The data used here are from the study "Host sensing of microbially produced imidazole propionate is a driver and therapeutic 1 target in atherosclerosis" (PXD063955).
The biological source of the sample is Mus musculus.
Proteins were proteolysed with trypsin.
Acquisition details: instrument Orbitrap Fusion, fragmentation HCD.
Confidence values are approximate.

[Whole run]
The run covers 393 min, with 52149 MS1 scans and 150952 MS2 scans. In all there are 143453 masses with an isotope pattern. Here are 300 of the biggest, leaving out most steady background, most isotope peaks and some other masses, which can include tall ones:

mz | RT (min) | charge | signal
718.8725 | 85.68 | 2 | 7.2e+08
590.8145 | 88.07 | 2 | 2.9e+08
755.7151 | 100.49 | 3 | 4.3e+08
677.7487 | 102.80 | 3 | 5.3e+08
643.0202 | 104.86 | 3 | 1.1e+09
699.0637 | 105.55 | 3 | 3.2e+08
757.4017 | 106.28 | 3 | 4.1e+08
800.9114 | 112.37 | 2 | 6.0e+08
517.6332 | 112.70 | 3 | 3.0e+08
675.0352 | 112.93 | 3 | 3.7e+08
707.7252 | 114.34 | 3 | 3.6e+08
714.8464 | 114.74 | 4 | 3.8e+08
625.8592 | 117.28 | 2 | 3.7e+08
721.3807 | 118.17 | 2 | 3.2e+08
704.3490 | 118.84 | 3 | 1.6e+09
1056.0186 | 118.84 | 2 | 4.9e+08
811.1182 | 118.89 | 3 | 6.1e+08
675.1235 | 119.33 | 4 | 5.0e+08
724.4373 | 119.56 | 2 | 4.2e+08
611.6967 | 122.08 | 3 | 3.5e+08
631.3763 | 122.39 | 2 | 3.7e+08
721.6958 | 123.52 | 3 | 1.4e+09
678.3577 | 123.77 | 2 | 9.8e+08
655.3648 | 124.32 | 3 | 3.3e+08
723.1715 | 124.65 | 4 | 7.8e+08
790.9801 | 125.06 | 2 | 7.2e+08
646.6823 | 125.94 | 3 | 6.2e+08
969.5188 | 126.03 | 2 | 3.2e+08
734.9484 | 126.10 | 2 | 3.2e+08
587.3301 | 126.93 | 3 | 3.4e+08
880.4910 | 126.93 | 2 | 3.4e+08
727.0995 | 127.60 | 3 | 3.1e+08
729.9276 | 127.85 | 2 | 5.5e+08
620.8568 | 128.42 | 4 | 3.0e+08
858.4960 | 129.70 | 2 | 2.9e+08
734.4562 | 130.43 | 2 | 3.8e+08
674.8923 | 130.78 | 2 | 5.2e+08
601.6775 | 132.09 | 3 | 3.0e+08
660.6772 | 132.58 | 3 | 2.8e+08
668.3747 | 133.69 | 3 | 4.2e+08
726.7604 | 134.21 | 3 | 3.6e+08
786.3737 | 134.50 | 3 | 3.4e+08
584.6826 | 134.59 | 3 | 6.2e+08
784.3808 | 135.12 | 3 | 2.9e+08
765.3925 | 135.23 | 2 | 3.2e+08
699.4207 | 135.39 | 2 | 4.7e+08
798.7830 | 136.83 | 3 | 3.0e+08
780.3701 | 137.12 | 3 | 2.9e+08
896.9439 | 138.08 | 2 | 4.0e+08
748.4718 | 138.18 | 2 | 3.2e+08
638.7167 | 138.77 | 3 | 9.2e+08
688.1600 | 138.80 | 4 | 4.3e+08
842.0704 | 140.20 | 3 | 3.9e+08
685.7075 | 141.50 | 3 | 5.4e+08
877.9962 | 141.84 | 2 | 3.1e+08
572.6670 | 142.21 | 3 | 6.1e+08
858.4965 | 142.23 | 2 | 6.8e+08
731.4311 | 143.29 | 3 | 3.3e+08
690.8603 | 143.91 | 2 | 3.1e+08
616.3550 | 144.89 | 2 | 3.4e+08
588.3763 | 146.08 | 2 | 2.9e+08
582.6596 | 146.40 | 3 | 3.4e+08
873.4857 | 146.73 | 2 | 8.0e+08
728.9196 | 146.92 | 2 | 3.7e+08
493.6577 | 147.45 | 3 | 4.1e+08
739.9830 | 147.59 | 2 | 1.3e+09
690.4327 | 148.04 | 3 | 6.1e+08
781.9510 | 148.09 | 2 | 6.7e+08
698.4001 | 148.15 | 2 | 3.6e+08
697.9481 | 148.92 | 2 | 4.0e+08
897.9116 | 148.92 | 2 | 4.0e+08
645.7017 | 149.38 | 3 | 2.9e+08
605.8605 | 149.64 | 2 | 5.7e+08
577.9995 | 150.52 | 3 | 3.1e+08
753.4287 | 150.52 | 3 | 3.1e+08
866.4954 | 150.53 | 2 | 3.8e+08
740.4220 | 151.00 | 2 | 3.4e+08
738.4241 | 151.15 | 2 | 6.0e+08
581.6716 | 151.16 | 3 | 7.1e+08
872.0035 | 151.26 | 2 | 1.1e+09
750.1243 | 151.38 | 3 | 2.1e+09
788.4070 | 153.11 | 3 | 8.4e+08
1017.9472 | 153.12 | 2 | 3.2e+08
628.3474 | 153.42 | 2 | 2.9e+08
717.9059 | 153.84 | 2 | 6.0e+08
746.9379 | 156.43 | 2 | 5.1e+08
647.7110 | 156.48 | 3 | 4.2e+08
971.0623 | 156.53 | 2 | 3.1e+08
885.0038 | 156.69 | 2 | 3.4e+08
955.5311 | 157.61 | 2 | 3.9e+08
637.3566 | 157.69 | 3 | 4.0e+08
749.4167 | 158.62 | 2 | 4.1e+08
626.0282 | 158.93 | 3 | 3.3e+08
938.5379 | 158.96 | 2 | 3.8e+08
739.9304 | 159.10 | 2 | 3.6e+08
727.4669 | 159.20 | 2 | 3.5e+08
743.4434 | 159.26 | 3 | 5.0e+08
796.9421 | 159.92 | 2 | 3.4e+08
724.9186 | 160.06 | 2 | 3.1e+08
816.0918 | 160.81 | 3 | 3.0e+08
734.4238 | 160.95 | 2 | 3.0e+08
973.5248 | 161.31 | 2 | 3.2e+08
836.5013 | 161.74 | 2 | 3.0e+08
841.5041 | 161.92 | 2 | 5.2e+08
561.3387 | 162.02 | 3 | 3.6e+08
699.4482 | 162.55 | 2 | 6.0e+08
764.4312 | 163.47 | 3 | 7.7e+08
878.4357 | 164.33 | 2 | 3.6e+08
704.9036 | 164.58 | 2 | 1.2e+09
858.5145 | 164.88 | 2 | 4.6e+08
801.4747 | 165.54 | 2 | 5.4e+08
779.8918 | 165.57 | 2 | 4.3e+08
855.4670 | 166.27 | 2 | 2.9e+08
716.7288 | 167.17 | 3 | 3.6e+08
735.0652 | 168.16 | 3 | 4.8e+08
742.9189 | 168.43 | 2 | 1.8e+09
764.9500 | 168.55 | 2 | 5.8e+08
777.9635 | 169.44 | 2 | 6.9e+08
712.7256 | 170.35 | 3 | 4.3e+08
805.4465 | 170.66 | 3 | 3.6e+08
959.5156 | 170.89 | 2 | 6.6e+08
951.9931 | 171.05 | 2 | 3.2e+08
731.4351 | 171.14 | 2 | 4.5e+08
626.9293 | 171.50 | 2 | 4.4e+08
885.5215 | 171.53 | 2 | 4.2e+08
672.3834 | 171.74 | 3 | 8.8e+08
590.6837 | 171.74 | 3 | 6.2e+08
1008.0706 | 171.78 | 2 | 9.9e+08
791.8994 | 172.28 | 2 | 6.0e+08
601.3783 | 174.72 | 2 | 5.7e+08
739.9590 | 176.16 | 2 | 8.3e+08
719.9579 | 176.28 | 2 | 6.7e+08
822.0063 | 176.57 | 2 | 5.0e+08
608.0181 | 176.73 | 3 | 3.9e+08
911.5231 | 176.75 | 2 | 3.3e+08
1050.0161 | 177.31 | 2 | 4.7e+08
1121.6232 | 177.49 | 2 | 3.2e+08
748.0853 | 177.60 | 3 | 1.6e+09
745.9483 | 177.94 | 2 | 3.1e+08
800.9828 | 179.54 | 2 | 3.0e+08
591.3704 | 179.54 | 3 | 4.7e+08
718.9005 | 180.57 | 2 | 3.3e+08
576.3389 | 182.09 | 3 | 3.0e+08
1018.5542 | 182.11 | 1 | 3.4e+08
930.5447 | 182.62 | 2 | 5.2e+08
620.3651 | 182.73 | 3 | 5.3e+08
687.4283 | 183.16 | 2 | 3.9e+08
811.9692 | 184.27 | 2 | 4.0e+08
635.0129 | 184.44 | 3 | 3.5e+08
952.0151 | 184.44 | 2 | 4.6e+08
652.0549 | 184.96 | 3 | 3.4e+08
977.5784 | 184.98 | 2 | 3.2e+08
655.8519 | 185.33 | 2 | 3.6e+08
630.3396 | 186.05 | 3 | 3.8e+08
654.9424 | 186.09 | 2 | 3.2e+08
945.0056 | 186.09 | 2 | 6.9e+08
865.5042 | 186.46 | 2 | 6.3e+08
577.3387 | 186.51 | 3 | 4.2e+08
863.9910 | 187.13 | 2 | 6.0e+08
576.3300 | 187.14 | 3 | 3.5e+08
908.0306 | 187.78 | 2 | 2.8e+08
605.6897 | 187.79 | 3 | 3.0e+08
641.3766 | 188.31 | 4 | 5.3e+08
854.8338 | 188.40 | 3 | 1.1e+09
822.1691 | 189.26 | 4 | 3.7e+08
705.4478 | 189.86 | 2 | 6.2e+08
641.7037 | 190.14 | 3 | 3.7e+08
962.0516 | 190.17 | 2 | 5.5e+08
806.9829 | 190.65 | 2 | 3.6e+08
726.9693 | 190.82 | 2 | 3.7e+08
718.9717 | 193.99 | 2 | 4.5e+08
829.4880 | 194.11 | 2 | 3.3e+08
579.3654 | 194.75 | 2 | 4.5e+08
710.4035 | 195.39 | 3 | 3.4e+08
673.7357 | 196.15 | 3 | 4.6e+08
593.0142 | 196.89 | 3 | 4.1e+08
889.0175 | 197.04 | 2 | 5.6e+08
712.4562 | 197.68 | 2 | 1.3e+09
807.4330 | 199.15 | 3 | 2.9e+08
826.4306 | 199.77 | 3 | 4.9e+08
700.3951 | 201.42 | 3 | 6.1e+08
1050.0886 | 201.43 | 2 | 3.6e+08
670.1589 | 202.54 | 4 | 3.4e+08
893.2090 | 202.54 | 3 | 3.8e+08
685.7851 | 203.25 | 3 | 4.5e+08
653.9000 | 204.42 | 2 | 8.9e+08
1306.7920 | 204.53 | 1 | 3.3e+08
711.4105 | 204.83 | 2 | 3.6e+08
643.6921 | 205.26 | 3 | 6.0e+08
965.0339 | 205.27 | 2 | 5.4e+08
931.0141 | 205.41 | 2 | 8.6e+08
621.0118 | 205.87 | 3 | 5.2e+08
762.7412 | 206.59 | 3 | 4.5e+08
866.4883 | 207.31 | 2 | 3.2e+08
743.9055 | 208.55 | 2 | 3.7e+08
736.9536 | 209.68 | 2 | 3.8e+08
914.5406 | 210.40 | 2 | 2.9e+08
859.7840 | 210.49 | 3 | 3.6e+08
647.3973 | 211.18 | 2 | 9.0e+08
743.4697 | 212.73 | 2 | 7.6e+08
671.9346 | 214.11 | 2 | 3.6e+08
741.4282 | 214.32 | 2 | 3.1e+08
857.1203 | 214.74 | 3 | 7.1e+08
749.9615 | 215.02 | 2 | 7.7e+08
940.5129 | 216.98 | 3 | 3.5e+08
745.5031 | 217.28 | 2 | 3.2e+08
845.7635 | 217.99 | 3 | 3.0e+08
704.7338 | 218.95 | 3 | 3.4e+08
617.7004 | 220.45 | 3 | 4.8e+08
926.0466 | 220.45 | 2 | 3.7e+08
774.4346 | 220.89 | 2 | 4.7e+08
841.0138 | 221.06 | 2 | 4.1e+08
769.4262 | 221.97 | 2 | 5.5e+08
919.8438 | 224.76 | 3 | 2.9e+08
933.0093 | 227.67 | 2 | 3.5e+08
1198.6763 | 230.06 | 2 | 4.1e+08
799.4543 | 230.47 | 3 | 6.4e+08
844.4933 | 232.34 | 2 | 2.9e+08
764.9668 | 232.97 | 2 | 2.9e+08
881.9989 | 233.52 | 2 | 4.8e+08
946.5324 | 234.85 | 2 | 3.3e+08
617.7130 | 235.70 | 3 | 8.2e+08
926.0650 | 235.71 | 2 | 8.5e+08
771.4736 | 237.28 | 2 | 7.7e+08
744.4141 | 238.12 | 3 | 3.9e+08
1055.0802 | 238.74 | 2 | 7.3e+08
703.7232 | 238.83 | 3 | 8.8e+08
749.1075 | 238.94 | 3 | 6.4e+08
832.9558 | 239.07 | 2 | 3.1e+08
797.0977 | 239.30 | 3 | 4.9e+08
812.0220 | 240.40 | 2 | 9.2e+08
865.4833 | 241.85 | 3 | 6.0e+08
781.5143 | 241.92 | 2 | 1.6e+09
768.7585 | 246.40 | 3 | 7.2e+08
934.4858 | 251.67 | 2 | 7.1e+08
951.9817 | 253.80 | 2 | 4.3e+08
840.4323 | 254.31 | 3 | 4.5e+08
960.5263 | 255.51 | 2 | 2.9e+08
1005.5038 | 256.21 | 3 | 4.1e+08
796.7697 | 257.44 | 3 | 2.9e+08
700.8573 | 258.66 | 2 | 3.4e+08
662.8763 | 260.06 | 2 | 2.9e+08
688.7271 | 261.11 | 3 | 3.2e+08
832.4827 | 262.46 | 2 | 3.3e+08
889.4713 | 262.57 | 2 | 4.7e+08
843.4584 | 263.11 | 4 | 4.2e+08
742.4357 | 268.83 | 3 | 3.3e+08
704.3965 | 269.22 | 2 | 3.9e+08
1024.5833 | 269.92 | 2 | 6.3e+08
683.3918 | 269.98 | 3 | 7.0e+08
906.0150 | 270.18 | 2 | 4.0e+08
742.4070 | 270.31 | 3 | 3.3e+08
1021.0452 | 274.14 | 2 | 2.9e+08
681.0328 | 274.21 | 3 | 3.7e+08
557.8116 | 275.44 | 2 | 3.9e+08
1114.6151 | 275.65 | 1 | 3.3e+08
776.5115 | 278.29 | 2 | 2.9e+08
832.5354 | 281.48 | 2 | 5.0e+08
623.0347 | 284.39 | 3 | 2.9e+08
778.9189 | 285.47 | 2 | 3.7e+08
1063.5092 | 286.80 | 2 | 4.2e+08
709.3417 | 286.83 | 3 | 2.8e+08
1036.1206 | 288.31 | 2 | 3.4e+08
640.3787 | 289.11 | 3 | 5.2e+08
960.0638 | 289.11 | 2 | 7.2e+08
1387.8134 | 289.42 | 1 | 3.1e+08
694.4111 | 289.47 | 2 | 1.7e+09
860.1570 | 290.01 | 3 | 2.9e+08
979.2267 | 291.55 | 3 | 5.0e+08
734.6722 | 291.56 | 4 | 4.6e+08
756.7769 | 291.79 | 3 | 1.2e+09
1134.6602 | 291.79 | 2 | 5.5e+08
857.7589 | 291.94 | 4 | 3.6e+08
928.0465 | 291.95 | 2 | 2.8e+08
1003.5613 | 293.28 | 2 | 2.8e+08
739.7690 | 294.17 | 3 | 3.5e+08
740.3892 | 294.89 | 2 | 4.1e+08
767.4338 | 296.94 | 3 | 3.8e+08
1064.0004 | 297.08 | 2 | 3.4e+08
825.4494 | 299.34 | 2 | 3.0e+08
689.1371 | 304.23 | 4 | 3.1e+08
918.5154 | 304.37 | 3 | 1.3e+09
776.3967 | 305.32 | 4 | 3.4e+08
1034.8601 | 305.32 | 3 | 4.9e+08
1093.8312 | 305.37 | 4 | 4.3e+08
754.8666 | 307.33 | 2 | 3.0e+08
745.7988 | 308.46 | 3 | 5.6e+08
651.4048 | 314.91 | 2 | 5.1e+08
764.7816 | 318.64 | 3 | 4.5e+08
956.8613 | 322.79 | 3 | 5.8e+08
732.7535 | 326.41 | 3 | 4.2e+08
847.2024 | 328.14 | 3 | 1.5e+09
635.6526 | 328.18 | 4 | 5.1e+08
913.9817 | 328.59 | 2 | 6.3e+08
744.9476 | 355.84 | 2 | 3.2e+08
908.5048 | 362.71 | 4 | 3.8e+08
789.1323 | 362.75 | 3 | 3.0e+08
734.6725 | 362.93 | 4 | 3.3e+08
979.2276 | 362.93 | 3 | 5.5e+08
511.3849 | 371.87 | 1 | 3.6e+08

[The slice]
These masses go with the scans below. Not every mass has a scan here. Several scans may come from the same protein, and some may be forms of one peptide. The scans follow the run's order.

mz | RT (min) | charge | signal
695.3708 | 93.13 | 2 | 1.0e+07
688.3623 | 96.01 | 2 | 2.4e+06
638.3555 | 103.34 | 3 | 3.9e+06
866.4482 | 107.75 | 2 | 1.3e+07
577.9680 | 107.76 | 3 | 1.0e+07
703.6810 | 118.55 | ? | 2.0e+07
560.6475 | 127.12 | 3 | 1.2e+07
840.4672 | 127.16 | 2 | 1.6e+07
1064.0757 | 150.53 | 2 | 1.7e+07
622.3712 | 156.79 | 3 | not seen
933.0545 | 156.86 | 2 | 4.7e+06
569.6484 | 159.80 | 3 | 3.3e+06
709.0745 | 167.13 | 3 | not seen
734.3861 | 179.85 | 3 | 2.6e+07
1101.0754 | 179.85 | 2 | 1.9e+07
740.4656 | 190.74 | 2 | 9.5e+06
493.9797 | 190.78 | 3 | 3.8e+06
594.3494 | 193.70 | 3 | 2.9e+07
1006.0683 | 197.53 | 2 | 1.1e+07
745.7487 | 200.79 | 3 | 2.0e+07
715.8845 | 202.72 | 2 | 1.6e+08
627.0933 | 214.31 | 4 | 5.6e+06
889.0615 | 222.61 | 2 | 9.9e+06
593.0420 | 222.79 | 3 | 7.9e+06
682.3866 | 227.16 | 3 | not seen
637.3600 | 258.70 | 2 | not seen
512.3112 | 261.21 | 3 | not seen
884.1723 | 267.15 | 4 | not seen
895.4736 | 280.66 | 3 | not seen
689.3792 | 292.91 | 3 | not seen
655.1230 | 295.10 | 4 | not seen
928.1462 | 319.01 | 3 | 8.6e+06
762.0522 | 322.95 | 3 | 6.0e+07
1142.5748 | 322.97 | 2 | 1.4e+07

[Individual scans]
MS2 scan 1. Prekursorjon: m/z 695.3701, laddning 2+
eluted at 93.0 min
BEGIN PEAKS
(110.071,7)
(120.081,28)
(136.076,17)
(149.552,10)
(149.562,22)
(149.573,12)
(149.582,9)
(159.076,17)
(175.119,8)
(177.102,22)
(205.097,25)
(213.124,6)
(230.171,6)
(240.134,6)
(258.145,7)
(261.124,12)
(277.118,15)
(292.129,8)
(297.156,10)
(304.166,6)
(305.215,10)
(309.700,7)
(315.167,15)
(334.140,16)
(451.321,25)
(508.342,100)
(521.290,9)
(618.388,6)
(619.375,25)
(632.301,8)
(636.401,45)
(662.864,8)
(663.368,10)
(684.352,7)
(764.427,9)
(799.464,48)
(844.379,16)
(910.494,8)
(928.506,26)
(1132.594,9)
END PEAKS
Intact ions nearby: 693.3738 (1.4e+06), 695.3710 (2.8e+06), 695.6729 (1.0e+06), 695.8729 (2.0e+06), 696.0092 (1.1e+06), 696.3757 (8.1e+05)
Assignments:
mz,ion
451.321,y1
508.342,y2
636.401,y3
799.464,y4
928.506,y5
1132.594,y7
159.076,b2
258.145,b3
315.167,b4
618.388,y3-18
619.375,y3-17
910.494,y5-18
240.134,b3-18
297.156,b4-18
177.102,internal GF-28
205.097,internal GF
277.118,internal FE
292.129,internal YQ
304.166,internal VGF
334.140,internal GFE
120.081,immonium F
136.076,immonium Y
305.215,tag ion
Suggested sequence: SAVGFEYQGK(tmtpro)
Chance of being right: 0.99
Also possible: none

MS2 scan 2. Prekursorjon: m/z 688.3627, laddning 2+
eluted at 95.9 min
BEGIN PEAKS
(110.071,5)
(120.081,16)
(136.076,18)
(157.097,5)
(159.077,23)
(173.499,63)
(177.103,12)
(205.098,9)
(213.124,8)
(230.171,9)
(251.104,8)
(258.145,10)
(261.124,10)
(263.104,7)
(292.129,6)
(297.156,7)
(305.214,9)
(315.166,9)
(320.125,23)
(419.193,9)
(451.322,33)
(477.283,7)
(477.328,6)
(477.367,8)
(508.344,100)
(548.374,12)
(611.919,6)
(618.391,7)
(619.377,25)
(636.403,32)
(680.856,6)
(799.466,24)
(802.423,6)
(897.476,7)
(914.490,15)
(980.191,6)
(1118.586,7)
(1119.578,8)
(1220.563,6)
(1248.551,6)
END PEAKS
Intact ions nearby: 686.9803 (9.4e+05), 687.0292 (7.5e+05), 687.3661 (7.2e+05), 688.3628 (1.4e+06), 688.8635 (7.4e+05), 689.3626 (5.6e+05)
Assignments:
mz,ion
451.322,y1
508.344,y2
636.403,y3
799.466,y4
914.490,y5
1118.586,y7
159.077,b2
258.145,b3
315.166,b4
618.391,y3-18
619.377,y3-17
297.156,b4-18
157.097,internal VG
177.103,internal GF-28
205.098,internal GF
263.104,internal FD
292.129,internal YQ
320.125,internal GFD
419.193,internal VGFD
120.081,immonium F
136.076,immonium Y
305.214,tag ion
Suggested sequence: SAVGFDYQGK(tmtpro)
Chance of being right: 0.99
Also possible: none

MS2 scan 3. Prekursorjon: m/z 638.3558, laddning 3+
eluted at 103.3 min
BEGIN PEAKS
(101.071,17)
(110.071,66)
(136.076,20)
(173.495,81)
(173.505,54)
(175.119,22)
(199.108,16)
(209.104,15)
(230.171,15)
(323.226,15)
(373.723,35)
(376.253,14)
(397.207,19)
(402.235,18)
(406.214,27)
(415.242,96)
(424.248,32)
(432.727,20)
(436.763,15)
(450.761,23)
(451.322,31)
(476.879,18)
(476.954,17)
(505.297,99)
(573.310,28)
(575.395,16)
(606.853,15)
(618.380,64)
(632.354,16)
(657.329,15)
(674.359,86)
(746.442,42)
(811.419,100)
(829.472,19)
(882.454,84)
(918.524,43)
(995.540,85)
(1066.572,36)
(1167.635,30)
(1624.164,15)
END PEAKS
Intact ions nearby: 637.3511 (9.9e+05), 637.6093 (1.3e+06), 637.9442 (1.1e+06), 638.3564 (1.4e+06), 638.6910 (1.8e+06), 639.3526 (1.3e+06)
Assignments:
mz,ion
175.119,y1
573.310,y5
674.359,y6
811.419,y7
406.214,y7^2
882.454,y8
995.540,y9
1066.572,y10
1167.635,y11
376.253,b1
505.297,b2
618.380,b3
746.442,b4
918.524,b6
657.329,y6-17
397.207,y7-18^2
432.727,y8-18^2
829.472,b5-18
632.354,p-18^3
209.104,internal AH
101.071,immonium Q
110.071,immonium H
Suggested sequence: (tmtpro)-AELQTALAHTQQAAR
Chance of being right: 0.99
Also possible: none

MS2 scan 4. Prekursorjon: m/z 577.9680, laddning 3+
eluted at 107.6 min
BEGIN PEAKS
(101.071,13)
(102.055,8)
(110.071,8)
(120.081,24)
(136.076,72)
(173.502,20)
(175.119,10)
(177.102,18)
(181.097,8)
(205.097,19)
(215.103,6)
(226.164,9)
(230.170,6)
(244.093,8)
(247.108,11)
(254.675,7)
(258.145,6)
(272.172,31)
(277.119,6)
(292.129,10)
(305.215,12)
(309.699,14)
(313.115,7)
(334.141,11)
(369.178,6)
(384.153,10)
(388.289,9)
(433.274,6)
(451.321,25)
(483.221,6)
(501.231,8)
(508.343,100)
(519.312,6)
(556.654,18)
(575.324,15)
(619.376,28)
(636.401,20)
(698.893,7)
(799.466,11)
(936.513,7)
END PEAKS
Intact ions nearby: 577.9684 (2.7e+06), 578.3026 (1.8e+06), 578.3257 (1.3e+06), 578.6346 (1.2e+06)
Compared with scan 1, the neutral mass is about 342.16 Da heavier. Shared peaks include that scan's y1, y2, y3 and y4. Shifted by that mass: scan 1's b2 to 501.231 (b5 here).
Assignments:
mz,ion
451.321,y1
226.164,y1^2
508.343,y2
254.675,y2^2
636.401,y3
799.466,y4
215.103,b2
501.231,b5
619.376,y3-17
483.221,b5-18
177.102,internal GF-28
205.097,internal GF
244.093,internal DQ
258.145,internal SAV
277.119,internal FE
292.129,internal YQ
334.141,internal GFE
101.071,immonium Q
102.055,immonium E
120.081,immonium F
136.076,immonium Y
305.215,tag ion
Suggested sequence: VDQSAVGFEYQGK(tmtpro)
Chance of being right: 0.99
Also possible: none

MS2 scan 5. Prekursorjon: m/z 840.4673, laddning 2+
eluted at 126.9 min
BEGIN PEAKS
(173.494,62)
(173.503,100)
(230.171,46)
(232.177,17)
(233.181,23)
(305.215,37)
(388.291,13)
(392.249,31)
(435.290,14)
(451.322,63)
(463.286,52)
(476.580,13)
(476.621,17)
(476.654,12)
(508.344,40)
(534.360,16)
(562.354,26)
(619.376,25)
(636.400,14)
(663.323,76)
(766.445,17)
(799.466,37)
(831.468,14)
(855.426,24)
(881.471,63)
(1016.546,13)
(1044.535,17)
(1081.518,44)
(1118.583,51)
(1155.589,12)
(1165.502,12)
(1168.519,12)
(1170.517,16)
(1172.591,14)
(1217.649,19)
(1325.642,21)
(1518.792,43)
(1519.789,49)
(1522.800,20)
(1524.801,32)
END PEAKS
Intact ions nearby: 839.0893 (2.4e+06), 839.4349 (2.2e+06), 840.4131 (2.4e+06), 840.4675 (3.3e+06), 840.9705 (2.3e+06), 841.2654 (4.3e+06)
Against scan 2, this peptide measures about 304.21 Da heavier. Recurring here: that scan's y1, y2, y3, y4 and y7. Shifted by that mass: scan 2's b2 to 463.286, b3 to 562.354, b4 to 619.376.
Assignments:
mz,ion
451.322,y1
508.344,y2
636.400,y3
799.466,y4
1118.583,y7
1217.649,y8
392.249,b1
463.286,b2
562.354,b3
619.376,b4
766.445,b5
881.471,b6
1044.535,b7
1172.591,b8
435.290,a2
534.360,a3
1016.546,a7
831.468,p-18^2
305.215,tag ion
Suggested sequence: (tmtpro)-SAVGFDYQGK(tmtpro)
Chance of being right: 0.99
Also possible: none

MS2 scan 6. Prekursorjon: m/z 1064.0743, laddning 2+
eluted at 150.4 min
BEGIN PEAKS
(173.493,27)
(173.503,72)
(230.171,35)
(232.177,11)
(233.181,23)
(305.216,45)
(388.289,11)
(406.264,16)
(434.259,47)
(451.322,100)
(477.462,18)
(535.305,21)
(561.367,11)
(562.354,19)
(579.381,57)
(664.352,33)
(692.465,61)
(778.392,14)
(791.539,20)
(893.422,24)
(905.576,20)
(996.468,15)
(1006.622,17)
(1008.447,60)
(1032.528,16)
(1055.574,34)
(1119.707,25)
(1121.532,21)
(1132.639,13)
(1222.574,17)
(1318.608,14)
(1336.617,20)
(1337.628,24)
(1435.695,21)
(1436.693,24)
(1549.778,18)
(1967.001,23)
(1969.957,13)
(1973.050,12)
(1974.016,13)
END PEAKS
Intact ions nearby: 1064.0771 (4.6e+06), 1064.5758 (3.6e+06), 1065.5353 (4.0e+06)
Assignments:
mz,ion
451.322,y1
579.381,y2
692.465,y3
791.539,y4
905.576,y5
1006.622,y6
1119.707,y7
434.259,b1
535.305,b2
664.352,b3
778.392,b4
893.422,b5
1008.447,b6
1121.532,b7
1222.574,b8
1336.617,b9
1435.695,b10
561.367,y2-18
562.354,y2-17
1318.608,b9-18
406.264,a1
1055.574,p-17^2
305.216,tag ion
1337.628,b9 13C
1436.693,b10 13C
Suggested sequence: (tmtpro)-ETENDDLTNVIQK(tmtpro)
Chance of being right: 0.99
Also possible: none

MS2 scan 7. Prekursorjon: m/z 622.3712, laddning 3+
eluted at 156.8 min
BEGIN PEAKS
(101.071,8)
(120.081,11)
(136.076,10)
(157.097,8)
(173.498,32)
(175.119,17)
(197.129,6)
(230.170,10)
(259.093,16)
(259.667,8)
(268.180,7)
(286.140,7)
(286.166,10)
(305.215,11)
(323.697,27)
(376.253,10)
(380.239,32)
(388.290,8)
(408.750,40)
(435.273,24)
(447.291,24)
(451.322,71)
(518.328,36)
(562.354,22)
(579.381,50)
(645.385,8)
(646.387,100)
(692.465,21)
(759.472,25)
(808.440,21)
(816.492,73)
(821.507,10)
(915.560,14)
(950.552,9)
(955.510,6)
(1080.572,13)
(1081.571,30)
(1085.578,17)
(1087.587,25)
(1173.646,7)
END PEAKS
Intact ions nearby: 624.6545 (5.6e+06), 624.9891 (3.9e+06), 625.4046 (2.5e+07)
Assignments:
mz,ion
451.322,y1
579.381,y2
692.465,y3
821.507,y4
950.552,y5
376.253,b1
447.291,b2
518.328,b3
646.387,b4
759.472,b5
816.492,b6
915.560,b7
1173.646,b9
562.354,y2-17
157.097,internal GV
259.093,internal EE
286.140,internal GVE
101.071,immonium Q
305.215,tag ion
Suggested sequence: (tmtpro)-AAAQLGVEELQK(tmtpro)
Chance of being right: 0.99
Also possible: none

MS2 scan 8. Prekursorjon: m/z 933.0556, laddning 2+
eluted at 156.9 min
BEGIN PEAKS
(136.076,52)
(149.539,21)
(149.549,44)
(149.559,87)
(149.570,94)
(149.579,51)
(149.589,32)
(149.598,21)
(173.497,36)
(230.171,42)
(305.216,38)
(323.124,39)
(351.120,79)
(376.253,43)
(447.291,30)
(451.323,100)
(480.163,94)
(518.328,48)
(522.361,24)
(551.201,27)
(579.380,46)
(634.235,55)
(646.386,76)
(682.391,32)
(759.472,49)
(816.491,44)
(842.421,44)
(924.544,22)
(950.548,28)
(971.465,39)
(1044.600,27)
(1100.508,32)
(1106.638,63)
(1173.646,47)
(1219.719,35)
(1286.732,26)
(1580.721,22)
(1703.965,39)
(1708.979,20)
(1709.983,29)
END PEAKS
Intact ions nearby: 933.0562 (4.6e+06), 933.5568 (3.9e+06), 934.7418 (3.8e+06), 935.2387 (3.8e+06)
Same neutral mass as scan 7, in a different charge state and at about the same time. Recurring here: scan 7's b3, b4, b5, b6, b9, y1, y2 and y5.
Assignments:
mz,ion
451.323,y1
579.380,y2
950.548,y5
1106.638,y7
1219.719,y8
376.253,b1
447.291,b2
518.328,b3
646.386,b4
759.472,b5
816.491,b6
1044.600,b8
1173.646,b9
1286.732,b10
924.544,p-17^2
305.216,tag ion
Suggested sequence: (tmtpro)-AAAQLGVEELQK(tmtpro)
Chance of being right: 0.99
Also possible: none

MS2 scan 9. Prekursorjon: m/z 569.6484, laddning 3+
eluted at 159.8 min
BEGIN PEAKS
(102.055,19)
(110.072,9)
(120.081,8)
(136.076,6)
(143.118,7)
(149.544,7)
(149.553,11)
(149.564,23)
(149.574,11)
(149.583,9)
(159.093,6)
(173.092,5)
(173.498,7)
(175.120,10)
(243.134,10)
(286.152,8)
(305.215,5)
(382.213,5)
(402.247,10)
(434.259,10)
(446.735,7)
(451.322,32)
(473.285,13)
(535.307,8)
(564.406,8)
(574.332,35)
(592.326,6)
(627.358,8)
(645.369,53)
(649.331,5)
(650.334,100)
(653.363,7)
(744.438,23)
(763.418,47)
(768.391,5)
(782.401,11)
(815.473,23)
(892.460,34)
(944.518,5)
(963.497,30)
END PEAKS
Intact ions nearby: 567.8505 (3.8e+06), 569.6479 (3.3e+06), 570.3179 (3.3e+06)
Assignments:
mz,ion
175.120,y1
402.247,y3
473.285,y4
574.332,y5
645.369,y6
744.438,y7
815.473,y8
944.518,y9
434.259,b1
535.307,b2
650.334,b3
763.418,b4
892.460,b5
963.497,b6
286.152,y2-17
627.358,y6-18
173.092,internal AT
243.134,internal LE
102.055,immonium E
305.215,tag ion
Suggested sequence: (tmtpro)-ETDLEAVATAVQR
Chance of being right: 0.99
Also possible: none

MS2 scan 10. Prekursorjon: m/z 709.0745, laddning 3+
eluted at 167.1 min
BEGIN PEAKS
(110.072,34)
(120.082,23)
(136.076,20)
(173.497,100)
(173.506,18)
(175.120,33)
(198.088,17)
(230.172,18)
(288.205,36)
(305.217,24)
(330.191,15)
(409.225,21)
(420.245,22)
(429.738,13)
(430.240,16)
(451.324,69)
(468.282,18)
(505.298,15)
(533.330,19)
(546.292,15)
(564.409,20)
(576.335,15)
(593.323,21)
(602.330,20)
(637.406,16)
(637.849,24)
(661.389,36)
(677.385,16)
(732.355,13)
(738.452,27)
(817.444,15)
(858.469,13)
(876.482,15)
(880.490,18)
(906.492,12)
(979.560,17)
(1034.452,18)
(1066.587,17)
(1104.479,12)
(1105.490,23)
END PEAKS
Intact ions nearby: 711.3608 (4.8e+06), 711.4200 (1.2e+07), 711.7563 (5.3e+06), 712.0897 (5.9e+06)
Assignments:
mz,ion
451.324,y1
637.406,y2
738.452,y3
468.282,b1
880.490,b5
979.560,b6
1066.587,b7
602.330,b8^2
637.849,b9^2
593.323,b8-18^2
409.225,internal SHAL
110.072,immonium H
136.076,immonium Y
305.217,tag ion
Suggested sequence: (tmtpro)-YINQGVSHALTWK(tmtpro)
Chance of being right: 0.99
Also possible: none

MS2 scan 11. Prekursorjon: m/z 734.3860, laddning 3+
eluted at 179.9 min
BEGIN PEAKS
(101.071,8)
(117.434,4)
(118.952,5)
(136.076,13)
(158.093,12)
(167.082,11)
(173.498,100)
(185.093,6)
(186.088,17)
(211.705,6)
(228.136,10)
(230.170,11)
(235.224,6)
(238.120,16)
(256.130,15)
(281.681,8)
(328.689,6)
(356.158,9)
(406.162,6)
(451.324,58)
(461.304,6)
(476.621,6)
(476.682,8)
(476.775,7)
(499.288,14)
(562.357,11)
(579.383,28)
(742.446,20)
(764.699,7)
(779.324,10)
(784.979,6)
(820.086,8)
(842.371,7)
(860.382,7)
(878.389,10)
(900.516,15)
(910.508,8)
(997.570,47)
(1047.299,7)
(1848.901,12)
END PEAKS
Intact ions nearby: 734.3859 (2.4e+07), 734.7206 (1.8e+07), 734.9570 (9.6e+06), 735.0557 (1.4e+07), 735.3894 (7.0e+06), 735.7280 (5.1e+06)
Assignments:
mz,ion
451.324,y1
579.383,y2
742.446,y3
900.516,y5
997.570,y6
499.288,y6^2
186.088,b2
779.324,b7
878.389,b8
562.357,y2-17
281.681,y2-17^2
356.158,b4-18
860.382,b8-18
158.093,a2
167.082,internal PS-18
185.093,internal PS
228.136,internal VQ
238.120,internal PSA-18
256.130,internal PSA
406.162,internal FEE
101.071,immonium Q
136.076,immonium Y
Suggested sequence: NASTFEEVVQVPSAYQK(tmtpro)
Chance of being right: 0.99
Also possible: none

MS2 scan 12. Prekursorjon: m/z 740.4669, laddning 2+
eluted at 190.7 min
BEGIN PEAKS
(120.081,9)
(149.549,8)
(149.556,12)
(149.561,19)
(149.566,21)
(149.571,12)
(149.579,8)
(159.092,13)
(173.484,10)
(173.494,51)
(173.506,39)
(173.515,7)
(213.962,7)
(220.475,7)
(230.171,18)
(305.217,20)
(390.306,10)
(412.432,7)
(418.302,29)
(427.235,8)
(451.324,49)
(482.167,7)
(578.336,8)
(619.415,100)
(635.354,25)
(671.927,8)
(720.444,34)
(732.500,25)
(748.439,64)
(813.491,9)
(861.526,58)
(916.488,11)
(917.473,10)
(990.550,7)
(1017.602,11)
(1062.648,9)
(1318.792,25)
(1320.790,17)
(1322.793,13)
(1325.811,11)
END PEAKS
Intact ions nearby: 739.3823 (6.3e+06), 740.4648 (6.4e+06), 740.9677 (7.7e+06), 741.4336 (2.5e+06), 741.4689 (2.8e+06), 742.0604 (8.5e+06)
Assignments:
mz,ion
451.324,y1
619.415,y3
732.500,y4
1062.648,y7
418.302,b1
578.336,b2
635.354,b3
748.439,b4
861.526,b5
390.306,a1
720.444,a4
305.217,tag ion
Suggested sequence: (tmtpro)-LC(cam)GILPAK(tmtpro)
Chance of being right: 0.99
Also possible: none

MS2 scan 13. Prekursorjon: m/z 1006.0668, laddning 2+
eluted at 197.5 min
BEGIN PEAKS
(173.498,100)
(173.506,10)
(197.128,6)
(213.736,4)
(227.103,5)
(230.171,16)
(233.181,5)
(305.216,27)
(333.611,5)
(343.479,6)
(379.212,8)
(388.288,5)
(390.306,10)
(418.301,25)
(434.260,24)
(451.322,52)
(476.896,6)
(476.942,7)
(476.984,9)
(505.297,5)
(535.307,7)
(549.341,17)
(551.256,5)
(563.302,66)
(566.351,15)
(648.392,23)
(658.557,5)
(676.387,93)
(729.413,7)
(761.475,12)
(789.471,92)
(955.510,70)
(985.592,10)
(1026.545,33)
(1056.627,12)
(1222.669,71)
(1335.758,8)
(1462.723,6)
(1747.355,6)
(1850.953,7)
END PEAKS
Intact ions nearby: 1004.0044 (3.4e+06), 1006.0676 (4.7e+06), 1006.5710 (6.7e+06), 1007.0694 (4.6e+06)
Assignments:
mz,ion
451.322,y1
566.351,y2
729.413,y3
955.510,y5
1026.545,y6
1222.669,y8
1335.758,y9
434.260,b1
563.302,b2
676.387,b3
789.471,b4
985.592,b6
1056.627,b7
535.307,a2
648.392,a3
761.475,a4
197.128,internal PV
227.103,internal PE
305.216,tag ion
Suggested sequence: (tmtpro)-EEIIPVAPEYDK(tmtpro)
Chance of being right: 0.99
Also possible: none

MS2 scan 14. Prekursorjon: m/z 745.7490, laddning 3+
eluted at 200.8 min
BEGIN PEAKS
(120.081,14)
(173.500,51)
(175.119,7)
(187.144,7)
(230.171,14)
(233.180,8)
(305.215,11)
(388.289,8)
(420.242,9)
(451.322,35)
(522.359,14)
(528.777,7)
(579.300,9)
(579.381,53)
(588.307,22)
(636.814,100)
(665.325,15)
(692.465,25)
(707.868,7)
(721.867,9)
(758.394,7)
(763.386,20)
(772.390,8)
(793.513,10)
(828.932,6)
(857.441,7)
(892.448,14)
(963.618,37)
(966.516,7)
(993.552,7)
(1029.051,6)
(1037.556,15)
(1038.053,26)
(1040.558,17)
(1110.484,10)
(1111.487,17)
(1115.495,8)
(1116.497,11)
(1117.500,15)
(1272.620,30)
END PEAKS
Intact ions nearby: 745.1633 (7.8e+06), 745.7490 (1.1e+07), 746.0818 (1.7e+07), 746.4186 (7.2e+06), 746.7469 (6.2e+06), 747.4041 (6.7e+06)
Assignments:
mz,ion
451.322,y1
522.359,y2
579.381,y3
692.465,y4
793.513,y5
963.618,y7
420.242,b1
528.777,b6^2
579.300,b7^2
1272.620,b8
636.814,b8^2
665.325,b9^2
721.867,b10^2
772.390,b11^2
828.932,b12^2
857.441,b13^2
892.448,b5-17
763.386,b11-18^2
120.081,immonium F
305.215,tag ion
Suggested sequence: (tmtpro)-DREGFFTN(deam)GLTLGAK(tmtpro)
Chance of being right: 0.99
Also possible: none

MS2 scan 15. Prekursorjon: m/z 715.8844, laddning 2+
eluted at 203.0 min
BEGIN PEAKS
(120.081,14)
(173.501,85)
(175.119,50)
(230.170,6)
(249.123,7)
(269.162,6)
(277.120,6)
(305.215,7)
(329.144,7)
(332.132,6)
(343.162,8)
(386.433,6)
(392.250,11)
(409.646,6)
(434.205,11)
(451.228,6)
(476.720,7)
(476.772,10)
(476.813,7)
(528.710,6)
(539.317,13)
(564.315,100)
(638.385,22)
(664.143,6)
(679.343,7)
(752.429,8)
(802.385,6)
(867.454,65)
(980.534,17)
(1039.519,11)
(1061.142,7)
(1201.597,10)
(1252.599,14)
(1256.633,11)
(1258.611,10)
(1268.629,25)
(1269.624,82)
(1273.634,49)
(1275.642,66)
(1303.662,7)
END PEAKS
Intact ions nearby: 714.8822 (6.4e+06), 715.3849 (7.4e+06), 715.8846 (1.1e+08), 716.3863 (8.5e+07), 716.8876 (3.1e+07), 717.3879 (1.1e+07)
Assignments: nothing assigned
Suggested sequence: no confident match

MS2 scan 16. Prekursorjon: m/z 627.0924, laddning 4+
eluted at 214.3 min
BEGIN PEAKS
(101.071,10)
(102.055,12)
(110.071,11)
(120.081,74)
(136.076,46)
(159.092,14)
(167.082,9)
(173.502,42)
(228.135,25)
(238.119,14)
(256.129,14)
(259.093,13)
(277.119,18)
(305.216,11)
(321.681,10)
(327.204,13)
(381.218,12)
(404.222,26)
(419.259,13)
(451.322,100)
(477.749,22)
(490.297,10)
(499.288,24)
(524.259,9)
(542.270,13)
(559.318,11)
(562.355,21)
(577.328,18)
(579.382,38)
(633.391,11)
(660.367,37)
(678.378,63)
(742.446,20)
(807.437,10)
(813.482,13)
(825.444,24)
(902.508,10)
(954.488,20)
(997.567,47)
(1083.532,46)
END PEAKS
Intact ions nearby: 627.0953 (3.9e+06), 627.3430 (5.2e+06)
Compared with scan 11, the neutral mass is about 304.20 Da heavier. The peaks in common include that scan's y1, y2, y3, y6 and y6^2. Moved by the same mass: scan 11's b2 to 490.297, b7 to 1083.532.
Assignments:
mz,ion
451.322,y1
579.382,y2
742.446,y3
813.482,y4
997.567,y6
499.288,y6^2
419.259,b1
490.297,b2
577.328,b3
678.378,b4
825.444,b5
954.488,b6
1083.532,b7
562.355,y2-17
559.318,b3-18
660.367,b4-18
807.437,b5-18
228.135,internal VQ
238.119,internal PSA-18
256.129,internal PSA
259.093,internal EE
277.119,internal FE
327.204,internal VVQ
101.071,immonium Q
102.055,immonium E
120.081,immonium F
136.076,immonium Y
305.216,tag ion
Suggested sequence: (tmtpro)-NASTFEEVVQVPSAYQK(tmtpro)
Chance of being right: 0.99
Also possible: none

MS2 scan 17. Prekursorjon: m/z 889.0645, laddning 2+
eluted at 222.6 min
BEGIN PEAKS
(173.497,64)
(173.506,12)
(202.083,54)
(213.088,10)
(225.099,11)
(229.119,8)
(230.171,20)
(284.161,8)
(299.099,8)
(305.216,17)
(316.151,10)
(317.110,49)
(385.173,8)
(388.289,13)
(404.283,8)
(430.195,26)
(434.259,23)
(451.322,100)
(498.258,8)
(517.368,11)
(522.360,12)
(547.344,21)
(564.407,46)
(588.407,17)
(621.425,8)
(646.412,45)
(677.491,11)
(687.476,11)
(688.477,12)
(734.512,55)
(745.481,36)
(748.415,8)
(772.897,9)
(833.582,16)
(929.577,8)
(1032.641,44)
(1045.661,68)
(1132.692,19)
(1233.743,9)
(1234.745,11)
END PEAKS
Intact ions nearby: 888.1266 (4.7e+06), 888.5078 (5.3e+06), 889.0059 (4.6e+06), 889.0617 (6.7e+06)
Assignments:
mz,ion
451.322,y1
522.360,y2
621.425,y3
1032.641,y7
434.259,b1
547.344,b2
646.412,b3
745.481,b4
284.161,internal VPS
305.216,tag ion
Suggested sequence: (tmtpro)-EIVVPSLNVAK(tmtpro)
Chance of being right: 0.90
Also possible: none

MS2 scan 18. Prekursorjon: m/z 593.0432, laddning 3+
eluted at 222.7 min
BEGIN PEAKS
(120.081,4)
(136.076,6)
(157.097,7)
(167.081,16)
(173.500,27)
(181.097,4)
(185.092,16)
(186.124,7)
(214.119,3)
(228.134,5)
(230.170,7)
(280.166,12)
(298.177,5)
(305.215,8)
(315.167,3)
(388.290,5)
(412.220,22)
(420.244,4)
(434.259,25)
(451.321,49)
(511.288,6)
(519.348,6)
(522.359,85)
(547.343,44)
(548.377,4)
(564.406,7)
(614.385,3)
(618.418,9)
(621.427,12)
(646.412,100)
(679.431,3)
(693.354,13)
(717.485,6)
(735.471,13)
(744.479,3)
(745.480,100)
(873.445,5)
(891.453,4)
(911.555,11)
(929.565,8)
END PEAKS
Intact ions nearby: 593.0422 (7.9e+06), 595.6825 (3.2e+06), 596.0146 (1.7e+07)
The same neutral mass as scan 17, at another charge and at about the same time. The peaks in common include that scan's b1, b2, b3, b4, y1, y2 and y3.
Assignments:
mz,ion
451.321,y1
522.359,y2
621.427,y3
735.471,y4
434.259,b1
547.343,b2
646.412,b3
745.480,b4
929.565,b6
911.555,b6-18
519.348,a2
618.418,a3
717.485,a4
157.097,internal PS-28
167.081,internal PS-18
185.092,internal PS
186.124,internal NV-28
214.119,internal NV
228.134,internal LN
280.166,internal PSL-18
298.177,internal PSL
315.167,internal SLN
412.220,internal PSLN
511.288,internal PSLNV
305.215,tag ion
Suggested sequence: (tmtpro)-EIVVPSLNVAK(tmtpro)
Chance of being right: 0.99
Also possible: none

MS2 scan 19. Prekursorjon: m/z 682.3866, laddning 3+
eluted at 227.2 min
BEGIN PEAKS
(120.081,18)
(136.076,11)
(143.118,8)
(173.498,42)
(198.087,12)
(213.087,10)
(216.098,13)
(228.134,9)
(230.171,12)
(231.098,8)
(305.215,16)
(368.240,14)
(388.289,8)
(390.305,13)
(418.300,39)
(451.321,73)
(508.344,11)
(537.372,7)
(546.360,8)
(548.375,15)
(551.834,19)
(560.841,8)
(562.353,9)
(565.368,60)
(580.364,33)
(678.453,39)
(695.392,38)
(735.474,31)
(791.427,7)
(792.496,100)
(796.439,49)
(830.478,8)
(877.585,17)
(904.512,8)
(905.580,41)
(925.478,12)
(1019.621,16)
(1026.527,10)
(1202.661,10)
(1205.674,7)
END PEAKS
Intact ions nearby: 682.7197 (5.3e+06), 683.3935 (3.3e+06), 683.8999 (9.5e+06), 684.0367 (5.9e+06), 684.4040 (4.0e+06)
Assignments:
mz,ion
451.321,y1
580.364,y2
695.392,y3
796.439,y4
925.478,y5
1026.527,y6
418.300,b1
565.368,b2
678.453,b3
735.474,b4
792.496,b5
905.580,b6
1019.621,b7
562.353,y2-18
390.305,a1
537.372,a2
877.585,a6
198.087,internal NT-18
213.087,internal TE-18
216.098,internal NT
228.134,internal LN
231.098,internal TE
120.081,immonium F
305.215,tag ion
Suggested sequence: (tmtpro)-LFIGGLNTETN(deam)EK(tmtpro)
Chance of being right: 0.99
Also possible: none

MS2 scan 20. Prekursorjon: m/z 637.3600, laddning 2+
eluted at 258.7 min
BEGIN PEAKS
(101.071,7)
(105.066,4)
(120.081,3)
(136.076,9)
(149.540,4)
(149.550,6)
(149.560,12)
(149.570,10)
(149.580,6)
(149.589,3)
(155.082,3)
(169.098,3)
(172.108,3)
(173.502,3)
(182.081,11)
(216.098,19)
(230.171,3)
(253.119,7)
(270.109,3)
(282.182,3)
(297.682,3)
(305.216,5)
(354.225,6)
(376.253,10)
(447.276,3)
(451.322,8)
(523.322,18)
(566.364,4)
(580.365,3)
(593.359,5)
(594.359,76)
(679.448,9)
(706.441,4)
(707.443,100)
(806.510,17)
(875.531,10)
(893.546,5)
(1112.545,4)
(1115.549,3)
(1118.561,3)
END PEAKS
Assignments:
mz,ion
182.081,y1
253.119,y2
376.253,b1
523.322,b2
594.359,b3
707.443,b4
806.510,b5
893.546,b6
875.531,b6-18
566.364,a3
679.448,a4
216.098,internal SQ
101.071,immonium Q
120.081,immonium F
136.076,immonium Y
305.216,tag ion
Suggested sequence: (tmtpro)-AFALVSQAY
Chance of being right: 0.99
Also possible: none

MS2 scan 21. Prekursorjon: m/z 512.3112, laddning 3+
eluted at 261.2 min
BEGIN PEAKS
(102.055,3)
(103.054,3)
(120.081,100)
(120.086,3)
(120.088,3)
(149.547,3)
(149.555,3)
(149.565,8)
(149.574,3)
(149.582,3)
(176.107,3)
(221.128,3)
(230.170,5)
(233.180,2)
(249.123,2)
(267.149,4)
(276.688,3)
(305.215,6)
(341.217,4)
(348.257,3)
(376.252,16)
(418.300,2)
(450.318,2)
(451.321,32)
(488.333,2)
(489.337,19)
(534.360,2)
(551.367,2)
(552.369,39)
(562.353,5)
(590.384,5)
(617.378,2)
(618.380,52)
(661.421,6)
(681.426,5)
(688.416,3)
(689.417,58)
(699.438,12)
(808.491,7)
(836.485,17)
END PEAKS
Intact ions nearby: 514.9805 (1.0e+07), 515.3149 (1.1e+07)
Assignments: nothing assigned
Suggested sequence: no reliable match

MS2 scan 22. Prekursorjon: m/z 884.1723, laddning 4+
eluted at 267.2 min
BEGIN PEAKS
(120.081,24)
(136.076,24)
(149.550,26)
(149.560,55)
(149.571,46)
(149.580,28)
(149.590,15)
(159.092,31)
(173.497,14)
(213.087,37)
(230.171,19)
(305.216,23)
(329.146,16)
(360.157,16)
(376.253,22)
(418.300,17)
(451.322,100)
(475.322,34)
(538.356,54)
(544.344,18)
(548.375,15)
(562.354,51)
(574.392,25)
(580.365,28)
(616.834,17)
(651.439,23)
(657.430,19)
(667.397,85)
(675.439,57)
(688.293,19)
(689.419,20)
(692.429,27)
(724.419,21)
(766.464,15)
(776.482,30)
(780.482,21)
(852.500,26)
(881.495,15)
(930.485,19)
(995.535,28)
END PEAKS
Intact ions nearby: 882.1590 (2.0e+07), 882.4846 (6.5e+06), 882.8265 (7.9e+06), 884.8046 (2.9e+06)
Assignments:
mz,ion
451.322,y1
580.365,y2
667.397,y3
766.464,y4
881.495,y5
995.535,y6
376.253,b1
475.322,b2
562.354,b3
675.439,b4
776.482,b5
544.344,b3-18
657.430,b4-18
213.087,internal DP
329.146,internal VND
360.157,internal PDF
688.293,internal PDFVND
120.081,immonium F
159.092,immonium W
305.216,tag ion
Suggested sequence: (tmtpro)-AVSITQDDGGADDWETDPDFVNDVSEK(tmtpro)
Chance of being right: 0.90
Also possible: none

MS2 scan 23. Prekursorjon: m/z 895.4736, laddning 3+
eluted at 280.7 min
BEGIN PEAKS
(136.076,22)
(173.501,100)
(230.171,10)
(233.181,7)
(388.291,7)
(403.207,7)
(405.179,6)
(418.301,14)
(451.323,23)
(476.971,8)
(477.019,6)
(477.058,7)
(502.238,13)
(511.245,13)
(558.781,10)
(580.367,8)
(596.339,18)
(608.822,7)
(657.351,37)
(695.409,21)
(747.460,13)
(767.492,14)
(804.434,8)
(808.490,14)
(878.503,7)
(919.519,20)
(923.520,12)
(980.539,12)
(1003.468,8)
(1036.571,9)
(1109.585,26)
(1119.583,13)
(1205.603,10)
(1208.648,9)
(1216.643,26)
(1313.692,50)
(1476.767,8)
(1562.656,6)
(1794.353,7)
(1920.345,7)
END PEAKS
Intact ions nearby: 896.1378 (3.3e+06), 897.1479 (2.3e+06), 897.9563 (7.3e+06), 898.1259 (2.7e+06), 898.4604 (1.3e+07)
Assignments:
mz,ion
804.434,y7
1119.583,y10
1216.643,y11
608.822,y11^2
1313.692,y12
657.351,y12^2
1476.767,y13
596.339,b2
695.409,b3
808.490,b4
923.520,b5
980.539,b6
1109.585,b7
1208.648,b8
136.076,immonium Y
Suggested sequence: (tmtpro)-YQVLDGEVYPPSVEQASVLMR
Chance of being right: 0.99
Also possible: none

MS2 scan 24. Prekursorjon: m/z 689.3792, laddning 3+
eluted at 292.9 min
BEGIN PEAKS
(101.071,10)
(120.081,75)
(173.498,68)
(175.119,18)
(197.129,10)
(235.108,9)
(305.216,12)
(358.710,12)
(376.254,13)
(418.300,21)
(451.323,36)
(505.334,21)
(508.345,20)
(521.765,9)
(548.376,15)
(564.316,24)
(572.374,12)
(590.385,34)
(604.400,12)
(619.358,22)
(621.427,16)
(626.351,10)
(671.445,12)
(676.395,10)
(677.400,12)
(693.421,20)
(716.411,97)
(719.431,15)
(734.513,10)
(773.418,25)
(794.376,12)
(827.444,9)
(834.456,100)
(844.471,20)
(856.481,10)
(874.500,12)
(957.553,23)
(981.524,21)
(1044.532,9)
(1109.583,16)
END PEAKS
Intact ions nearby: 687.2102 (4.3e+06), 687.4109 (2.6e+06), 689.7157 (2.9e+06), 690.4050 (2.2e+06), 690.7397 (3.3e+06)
Assignments:
mz,ion
175.119,y1
619.358,y5
716.411,y6
358.710,y6^2
844.471,y7
957.553,y8
418.300,b1
505.334,b2
604.400,b3
719.431,b4
834.456,b5
981.524,b6
1109.583,b7
827.444,y7-17
197.129,internal PV
101.071,immonium Q
120.081,immonium F
305.216,tag ion
Suggested sequence: (tmtpro)-LSVDDFQLQPPVTFR
Chance of being right: 0.99
Also possible: none

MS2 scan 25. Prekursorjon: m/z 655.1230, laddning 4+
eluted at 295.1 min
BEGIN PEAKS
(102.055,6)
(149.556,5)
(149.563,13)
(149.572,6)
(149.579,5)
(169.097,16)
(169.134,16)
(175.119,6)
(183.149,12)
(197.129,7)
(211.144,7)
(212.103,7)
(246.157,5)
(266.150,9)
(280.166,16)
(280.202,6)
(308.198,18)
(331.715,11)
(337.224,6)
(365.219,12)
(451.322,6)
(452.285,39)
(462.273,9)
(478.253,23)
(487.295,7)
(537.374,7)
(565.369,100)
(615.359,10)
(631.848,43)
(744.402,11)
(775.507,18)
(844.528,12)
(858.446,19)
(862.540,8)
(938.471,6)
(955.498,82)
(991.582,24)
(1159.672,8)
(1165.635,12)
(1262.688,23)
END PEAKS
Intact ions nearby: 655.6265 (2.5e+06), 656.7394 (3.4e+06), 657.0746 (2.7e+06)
Assignments:
mz,ion
175.119,y1
246.157,y2
487.295,y4
615.359,y5
744.402,y6
858.446,y7
955.498,y8
478.253,y8^2
1165.635,y10
1262.688,y11
631.848,y11^2
452.285,b1
565.369,b2
775.507,b4
862.540,b5
991.582,b6
1159.672,b8
938.471,y8-17
844.528,b5-18
537.374,a2
169.097,internal PA
169.134,internal PV-28
183.149,internal IP-28
197.129,internal PV
211.144,internal IP
212.103,internal PN
266.150,internal PAP
308.198,internal PPI
365.219,internal PAPV
462.273,internal PAPVP
102.055,immonium E
Suggested sequence: (tmtpro)-FIPLSEPAPVPPIPNEQQLAR
Chance of being right: 0.99
Also possible: none

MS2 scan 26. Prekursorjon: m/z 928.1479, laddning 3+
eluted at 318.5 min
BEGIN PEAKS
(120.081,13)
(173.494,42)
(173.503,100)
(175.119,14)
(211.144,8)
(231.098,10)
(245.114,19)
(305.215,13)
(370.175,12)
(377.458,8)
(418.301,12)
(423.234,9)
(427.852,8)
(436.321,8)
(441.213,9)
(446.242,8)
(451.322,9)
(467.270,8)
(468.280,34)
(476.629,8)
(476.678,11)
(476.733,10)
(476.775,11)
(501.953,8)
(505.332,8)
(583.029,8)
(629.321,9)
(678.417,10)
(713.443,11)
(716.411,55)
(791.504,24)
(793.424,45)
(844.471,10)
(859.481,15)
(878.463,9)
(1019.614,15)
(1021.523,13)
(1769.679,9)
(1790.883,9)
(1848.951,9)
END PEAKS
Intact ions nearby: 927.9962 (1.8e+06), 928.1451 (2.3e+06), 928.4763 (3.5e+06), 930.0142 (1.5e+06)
Compared with scan 24, the neutral mass is about 716.31 Da heavier. Shared peaks include scan 24's b1, b2, y1, y6 and y7.
Assignments:
mz,ion
175.119,y1
423.234,y3
716.411,y6
844.471,y7
418.301,b1
505.332,b2
793.424,b4
1021.523,b6
120.081,immonium F
305.215,tag ion
Suggested sequence: (tmtpro)-LSC(cam)QPMLSVDDFQLQPPVTFR
Chance of being right: 0.90
Also possible: none

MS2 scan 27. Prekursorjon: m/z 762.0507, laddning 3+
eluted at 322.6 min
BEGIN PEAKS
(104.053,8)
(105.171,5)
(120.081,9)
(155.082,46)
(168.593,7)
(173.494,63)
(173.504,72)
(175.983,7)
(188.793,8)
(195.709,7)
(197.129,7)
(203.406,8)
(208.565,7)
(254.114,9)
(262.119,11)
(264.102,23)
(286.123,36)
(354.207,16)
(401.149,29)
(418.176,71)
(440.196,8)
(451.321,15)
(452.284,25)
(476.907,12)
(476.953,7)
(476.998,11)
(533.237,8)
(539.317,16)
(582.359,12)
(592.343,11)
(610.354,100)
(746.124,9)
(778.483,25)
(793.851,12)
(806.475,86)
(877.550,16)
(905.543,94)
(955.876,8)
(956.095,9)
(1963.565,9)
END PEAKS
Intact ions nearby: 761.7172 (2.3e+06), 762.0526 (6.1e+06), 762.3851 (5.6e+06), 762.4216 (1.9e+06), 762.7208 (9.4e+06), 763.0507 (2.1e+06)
Assignments:
mz,ion
264.102,y2
418.176,y4
452.284,b1
539.317,b2
610.354,b3
806.475,b5
905.543,b6
401.149,y4-17
592.343,b3-18
582.359,a3
778.483,a5
877.550,a6
155.082,internal GP
197.129,internal PV
262.119,internal FN
286.123,internal PGM
533.237,internal PSSFN
104.053,immonium M
120.081,immonium F
Suggested sequence: (tmtpro)-FSAPVVPSSFNFGGPAPGMN
Chance of being right: 0.90
Also possible: none

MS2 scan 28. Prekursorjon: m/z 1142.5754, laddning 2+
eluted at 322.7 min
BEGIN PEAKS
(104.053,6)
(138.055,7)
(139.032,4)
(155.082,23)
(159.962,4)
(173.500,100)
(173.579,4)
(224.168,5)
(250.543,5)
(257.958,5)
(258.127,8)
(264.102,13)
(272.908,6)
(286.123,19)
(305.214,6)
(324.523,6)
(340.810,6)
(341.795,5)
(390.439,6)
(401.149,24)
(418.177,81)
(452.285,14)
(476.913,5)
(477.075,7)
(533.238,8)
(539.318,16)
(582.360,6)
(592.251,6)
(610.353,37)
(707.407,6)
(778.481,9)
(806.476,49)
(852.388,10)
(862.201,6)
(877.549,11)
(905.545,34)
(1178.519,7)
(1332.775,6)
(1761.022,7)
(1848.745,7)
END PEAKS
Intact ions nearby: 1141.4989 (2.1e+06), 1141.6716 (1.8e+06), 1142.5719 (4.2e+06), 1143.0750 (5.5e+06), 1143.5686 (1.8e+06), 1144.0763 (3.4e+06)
Same neutral mass as scan 27, at another charge and at about the same time. Recurring here: that scan's b1, b2, b3, b5, b6, y2 and y4.
Assignments:
mz,ion
264.102,y2
418.177,y4
452.285,b1
539.318,b2
610.353,b3
707.407,b4
806.476,b5
905.545,b6
401.149,y4-17
582.360,a3
778.481,a5
877.549,a6
155.082,internal GP
286.123,internal PGM
533.238,internal PSSFN
104.053,immonium M
305.214,tag ion
Suggested sequence: (tmtpro)-FSAPVVPSSFNFGGPAPGMN
Chance of being right: 0.90
Also possible: none

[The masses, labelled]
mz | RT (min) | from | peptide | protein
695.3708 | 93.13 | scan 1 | SAVGFEYQGK(tmtpro) | Cttn
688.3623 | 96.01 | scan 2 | SAVGFDYQGK(tmtpro) | Cttn
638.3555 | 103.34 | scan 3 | (tmtpro)-AELQTALAHTQQAAR | Golga2
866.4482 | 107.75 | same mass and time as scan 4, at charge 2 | VDQSAVGFEYQGK(tmtpro) | Cttn
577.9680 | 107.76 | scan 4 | VDQSAVGFEYQGK(tmtpro) | Cttn
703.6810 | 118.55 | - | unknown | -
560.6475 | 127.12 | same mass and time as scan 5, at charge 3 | (tmtpro)-SAVGFDYQGK(tmtpro) | Cttn
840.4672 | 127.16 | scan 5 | (tmtpro)-SAVGFDYQGK(tmtpro) | Cttn
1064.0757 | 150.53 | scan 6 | (tmtpro)-ETENDDLTNVIQK(tmtpro) | Ipo7
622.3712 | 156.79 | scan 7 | (tmtpro)-AAAQLGVEELQK(tmtpro) | Golga2
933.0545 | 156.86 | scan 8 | (tmtpro)-AAAQLGVEELQK(tmtpro) | Golga2
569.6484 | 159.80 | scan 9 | (tmtpro)-ETDLEAVATAVQR | Exoc3
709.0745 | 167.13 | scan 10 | (tmtpro)-YINQGVSHALTWK(tmtpro) | Ipo7
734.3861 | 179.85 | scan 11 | NASTFEEVVQVPSAYQK(tmtpro) | Cttn
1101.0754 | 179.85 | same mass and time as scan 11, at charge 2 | NASTFEEVVQVPSAYQK(tmtpro) | Cttn
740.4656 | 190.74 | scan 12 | (tmtpro)-LC(cam)GILPAK(tmtpro) | Npm3
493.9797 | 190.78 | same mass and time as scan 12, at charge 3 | (tmtpro)-LC(cam)GILPAK(tmtpro) | Npm3
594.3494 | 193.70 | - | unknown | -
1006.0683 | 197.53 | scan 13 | (tmtpro)-EEIIPVAPEYDK(tmtpro) | Acadm
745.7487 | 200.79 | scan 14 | (tmtpro)-DREGFFTN(deam)GLTLGAK(tmtpro) | Pfn2
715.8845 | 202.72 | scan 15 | unknown | -
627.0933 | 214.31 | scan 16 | (tmtpro)-NASTFEEVVQVPSAYQK(tmtpro) | Cttn
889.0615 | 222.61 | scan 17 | (tmtpro)-EIVVPSLNVAK(tmtpro) | Exoc3
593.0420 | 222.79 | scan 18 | (tmtpro)-EIVVPSLNVAK(tmtpro) | Exoc3
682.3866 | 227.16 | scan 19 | (tmtpro)-LFIGGLNTETN(deam)EK(tmtpro) | Rbmx (or a close relative)
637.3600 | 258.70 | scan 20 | (tmtpro)-AFALVSQAY | Cops8
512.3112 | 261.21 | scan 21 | unknown | -
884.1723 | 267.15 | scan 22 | (tmtpro)-AVSITQDDGGADDWETDPDFVNDVSEK(tmtpro) | Cttn
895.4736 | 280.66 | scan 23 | (tmtpro)-YQVLDGEVYPPSVEQASVLMR | Ptgs1
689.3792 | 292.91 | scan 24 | (tmtpro)-LSVDDFQLQPPVTFR | Npm3
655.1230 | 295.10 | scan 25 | (tmtpro)-FIPLSEPAPVPPIPNEQQLAR | Cops8
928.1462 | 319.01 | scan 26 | (tmtpro)-LSC(cam)QPMLSVDDFQLQPPVTFR | Npm3
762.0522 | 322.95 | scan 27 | (tmtpro)-FSAPVVPSSFNFGGPAPGMN | Ipo7
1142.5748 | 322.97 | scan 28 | (tmtpro)-FSAPVVPSSFNFGGPAPGMN | Ipo7

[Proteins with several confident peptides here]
- Scans 1, 2, 4, 5, 11, 16 and 22: 5 peptides of Src substrate cortactin (Cttn, Q60598). These scans cover residues 9-35, 132-144, 172-181 and 320-336 of its 546 residues.
- Scans 3, 7 and 8: 2 peptides of Golgin subfamily A member 2 (Golga2, Q921M4). These scans cover residues 231-245 and 329-340 of its 999 residues.
- Scans 6, 10, 27 and 28: 3 peptides of Importin-7 (Ipo7, Q9EPL8). These scans cover residues 328-340, 552-564 and 1019-1038 of its 1038 residues.
- Scans 9, 17 and 18: 2 peptides of Exocyst complex component 3 (Exoc3, Q6KAR6). These scans cover residues 13-25 and 742-752 of its 755 residues.
- Scans 12, 24 and 26: 3 peptides of Nucleoplasmin-3 (Npm3, Q9CPP0). These scans cover residues 103-123 and 162-169 of its 175 residues.
- Scans 20 and 25: 2 peptides of COP9 signalosome complex subunit 8 (Cops8, Q8VBV7). These scans cover residues 117-125 and 179-199 of its 209 residues.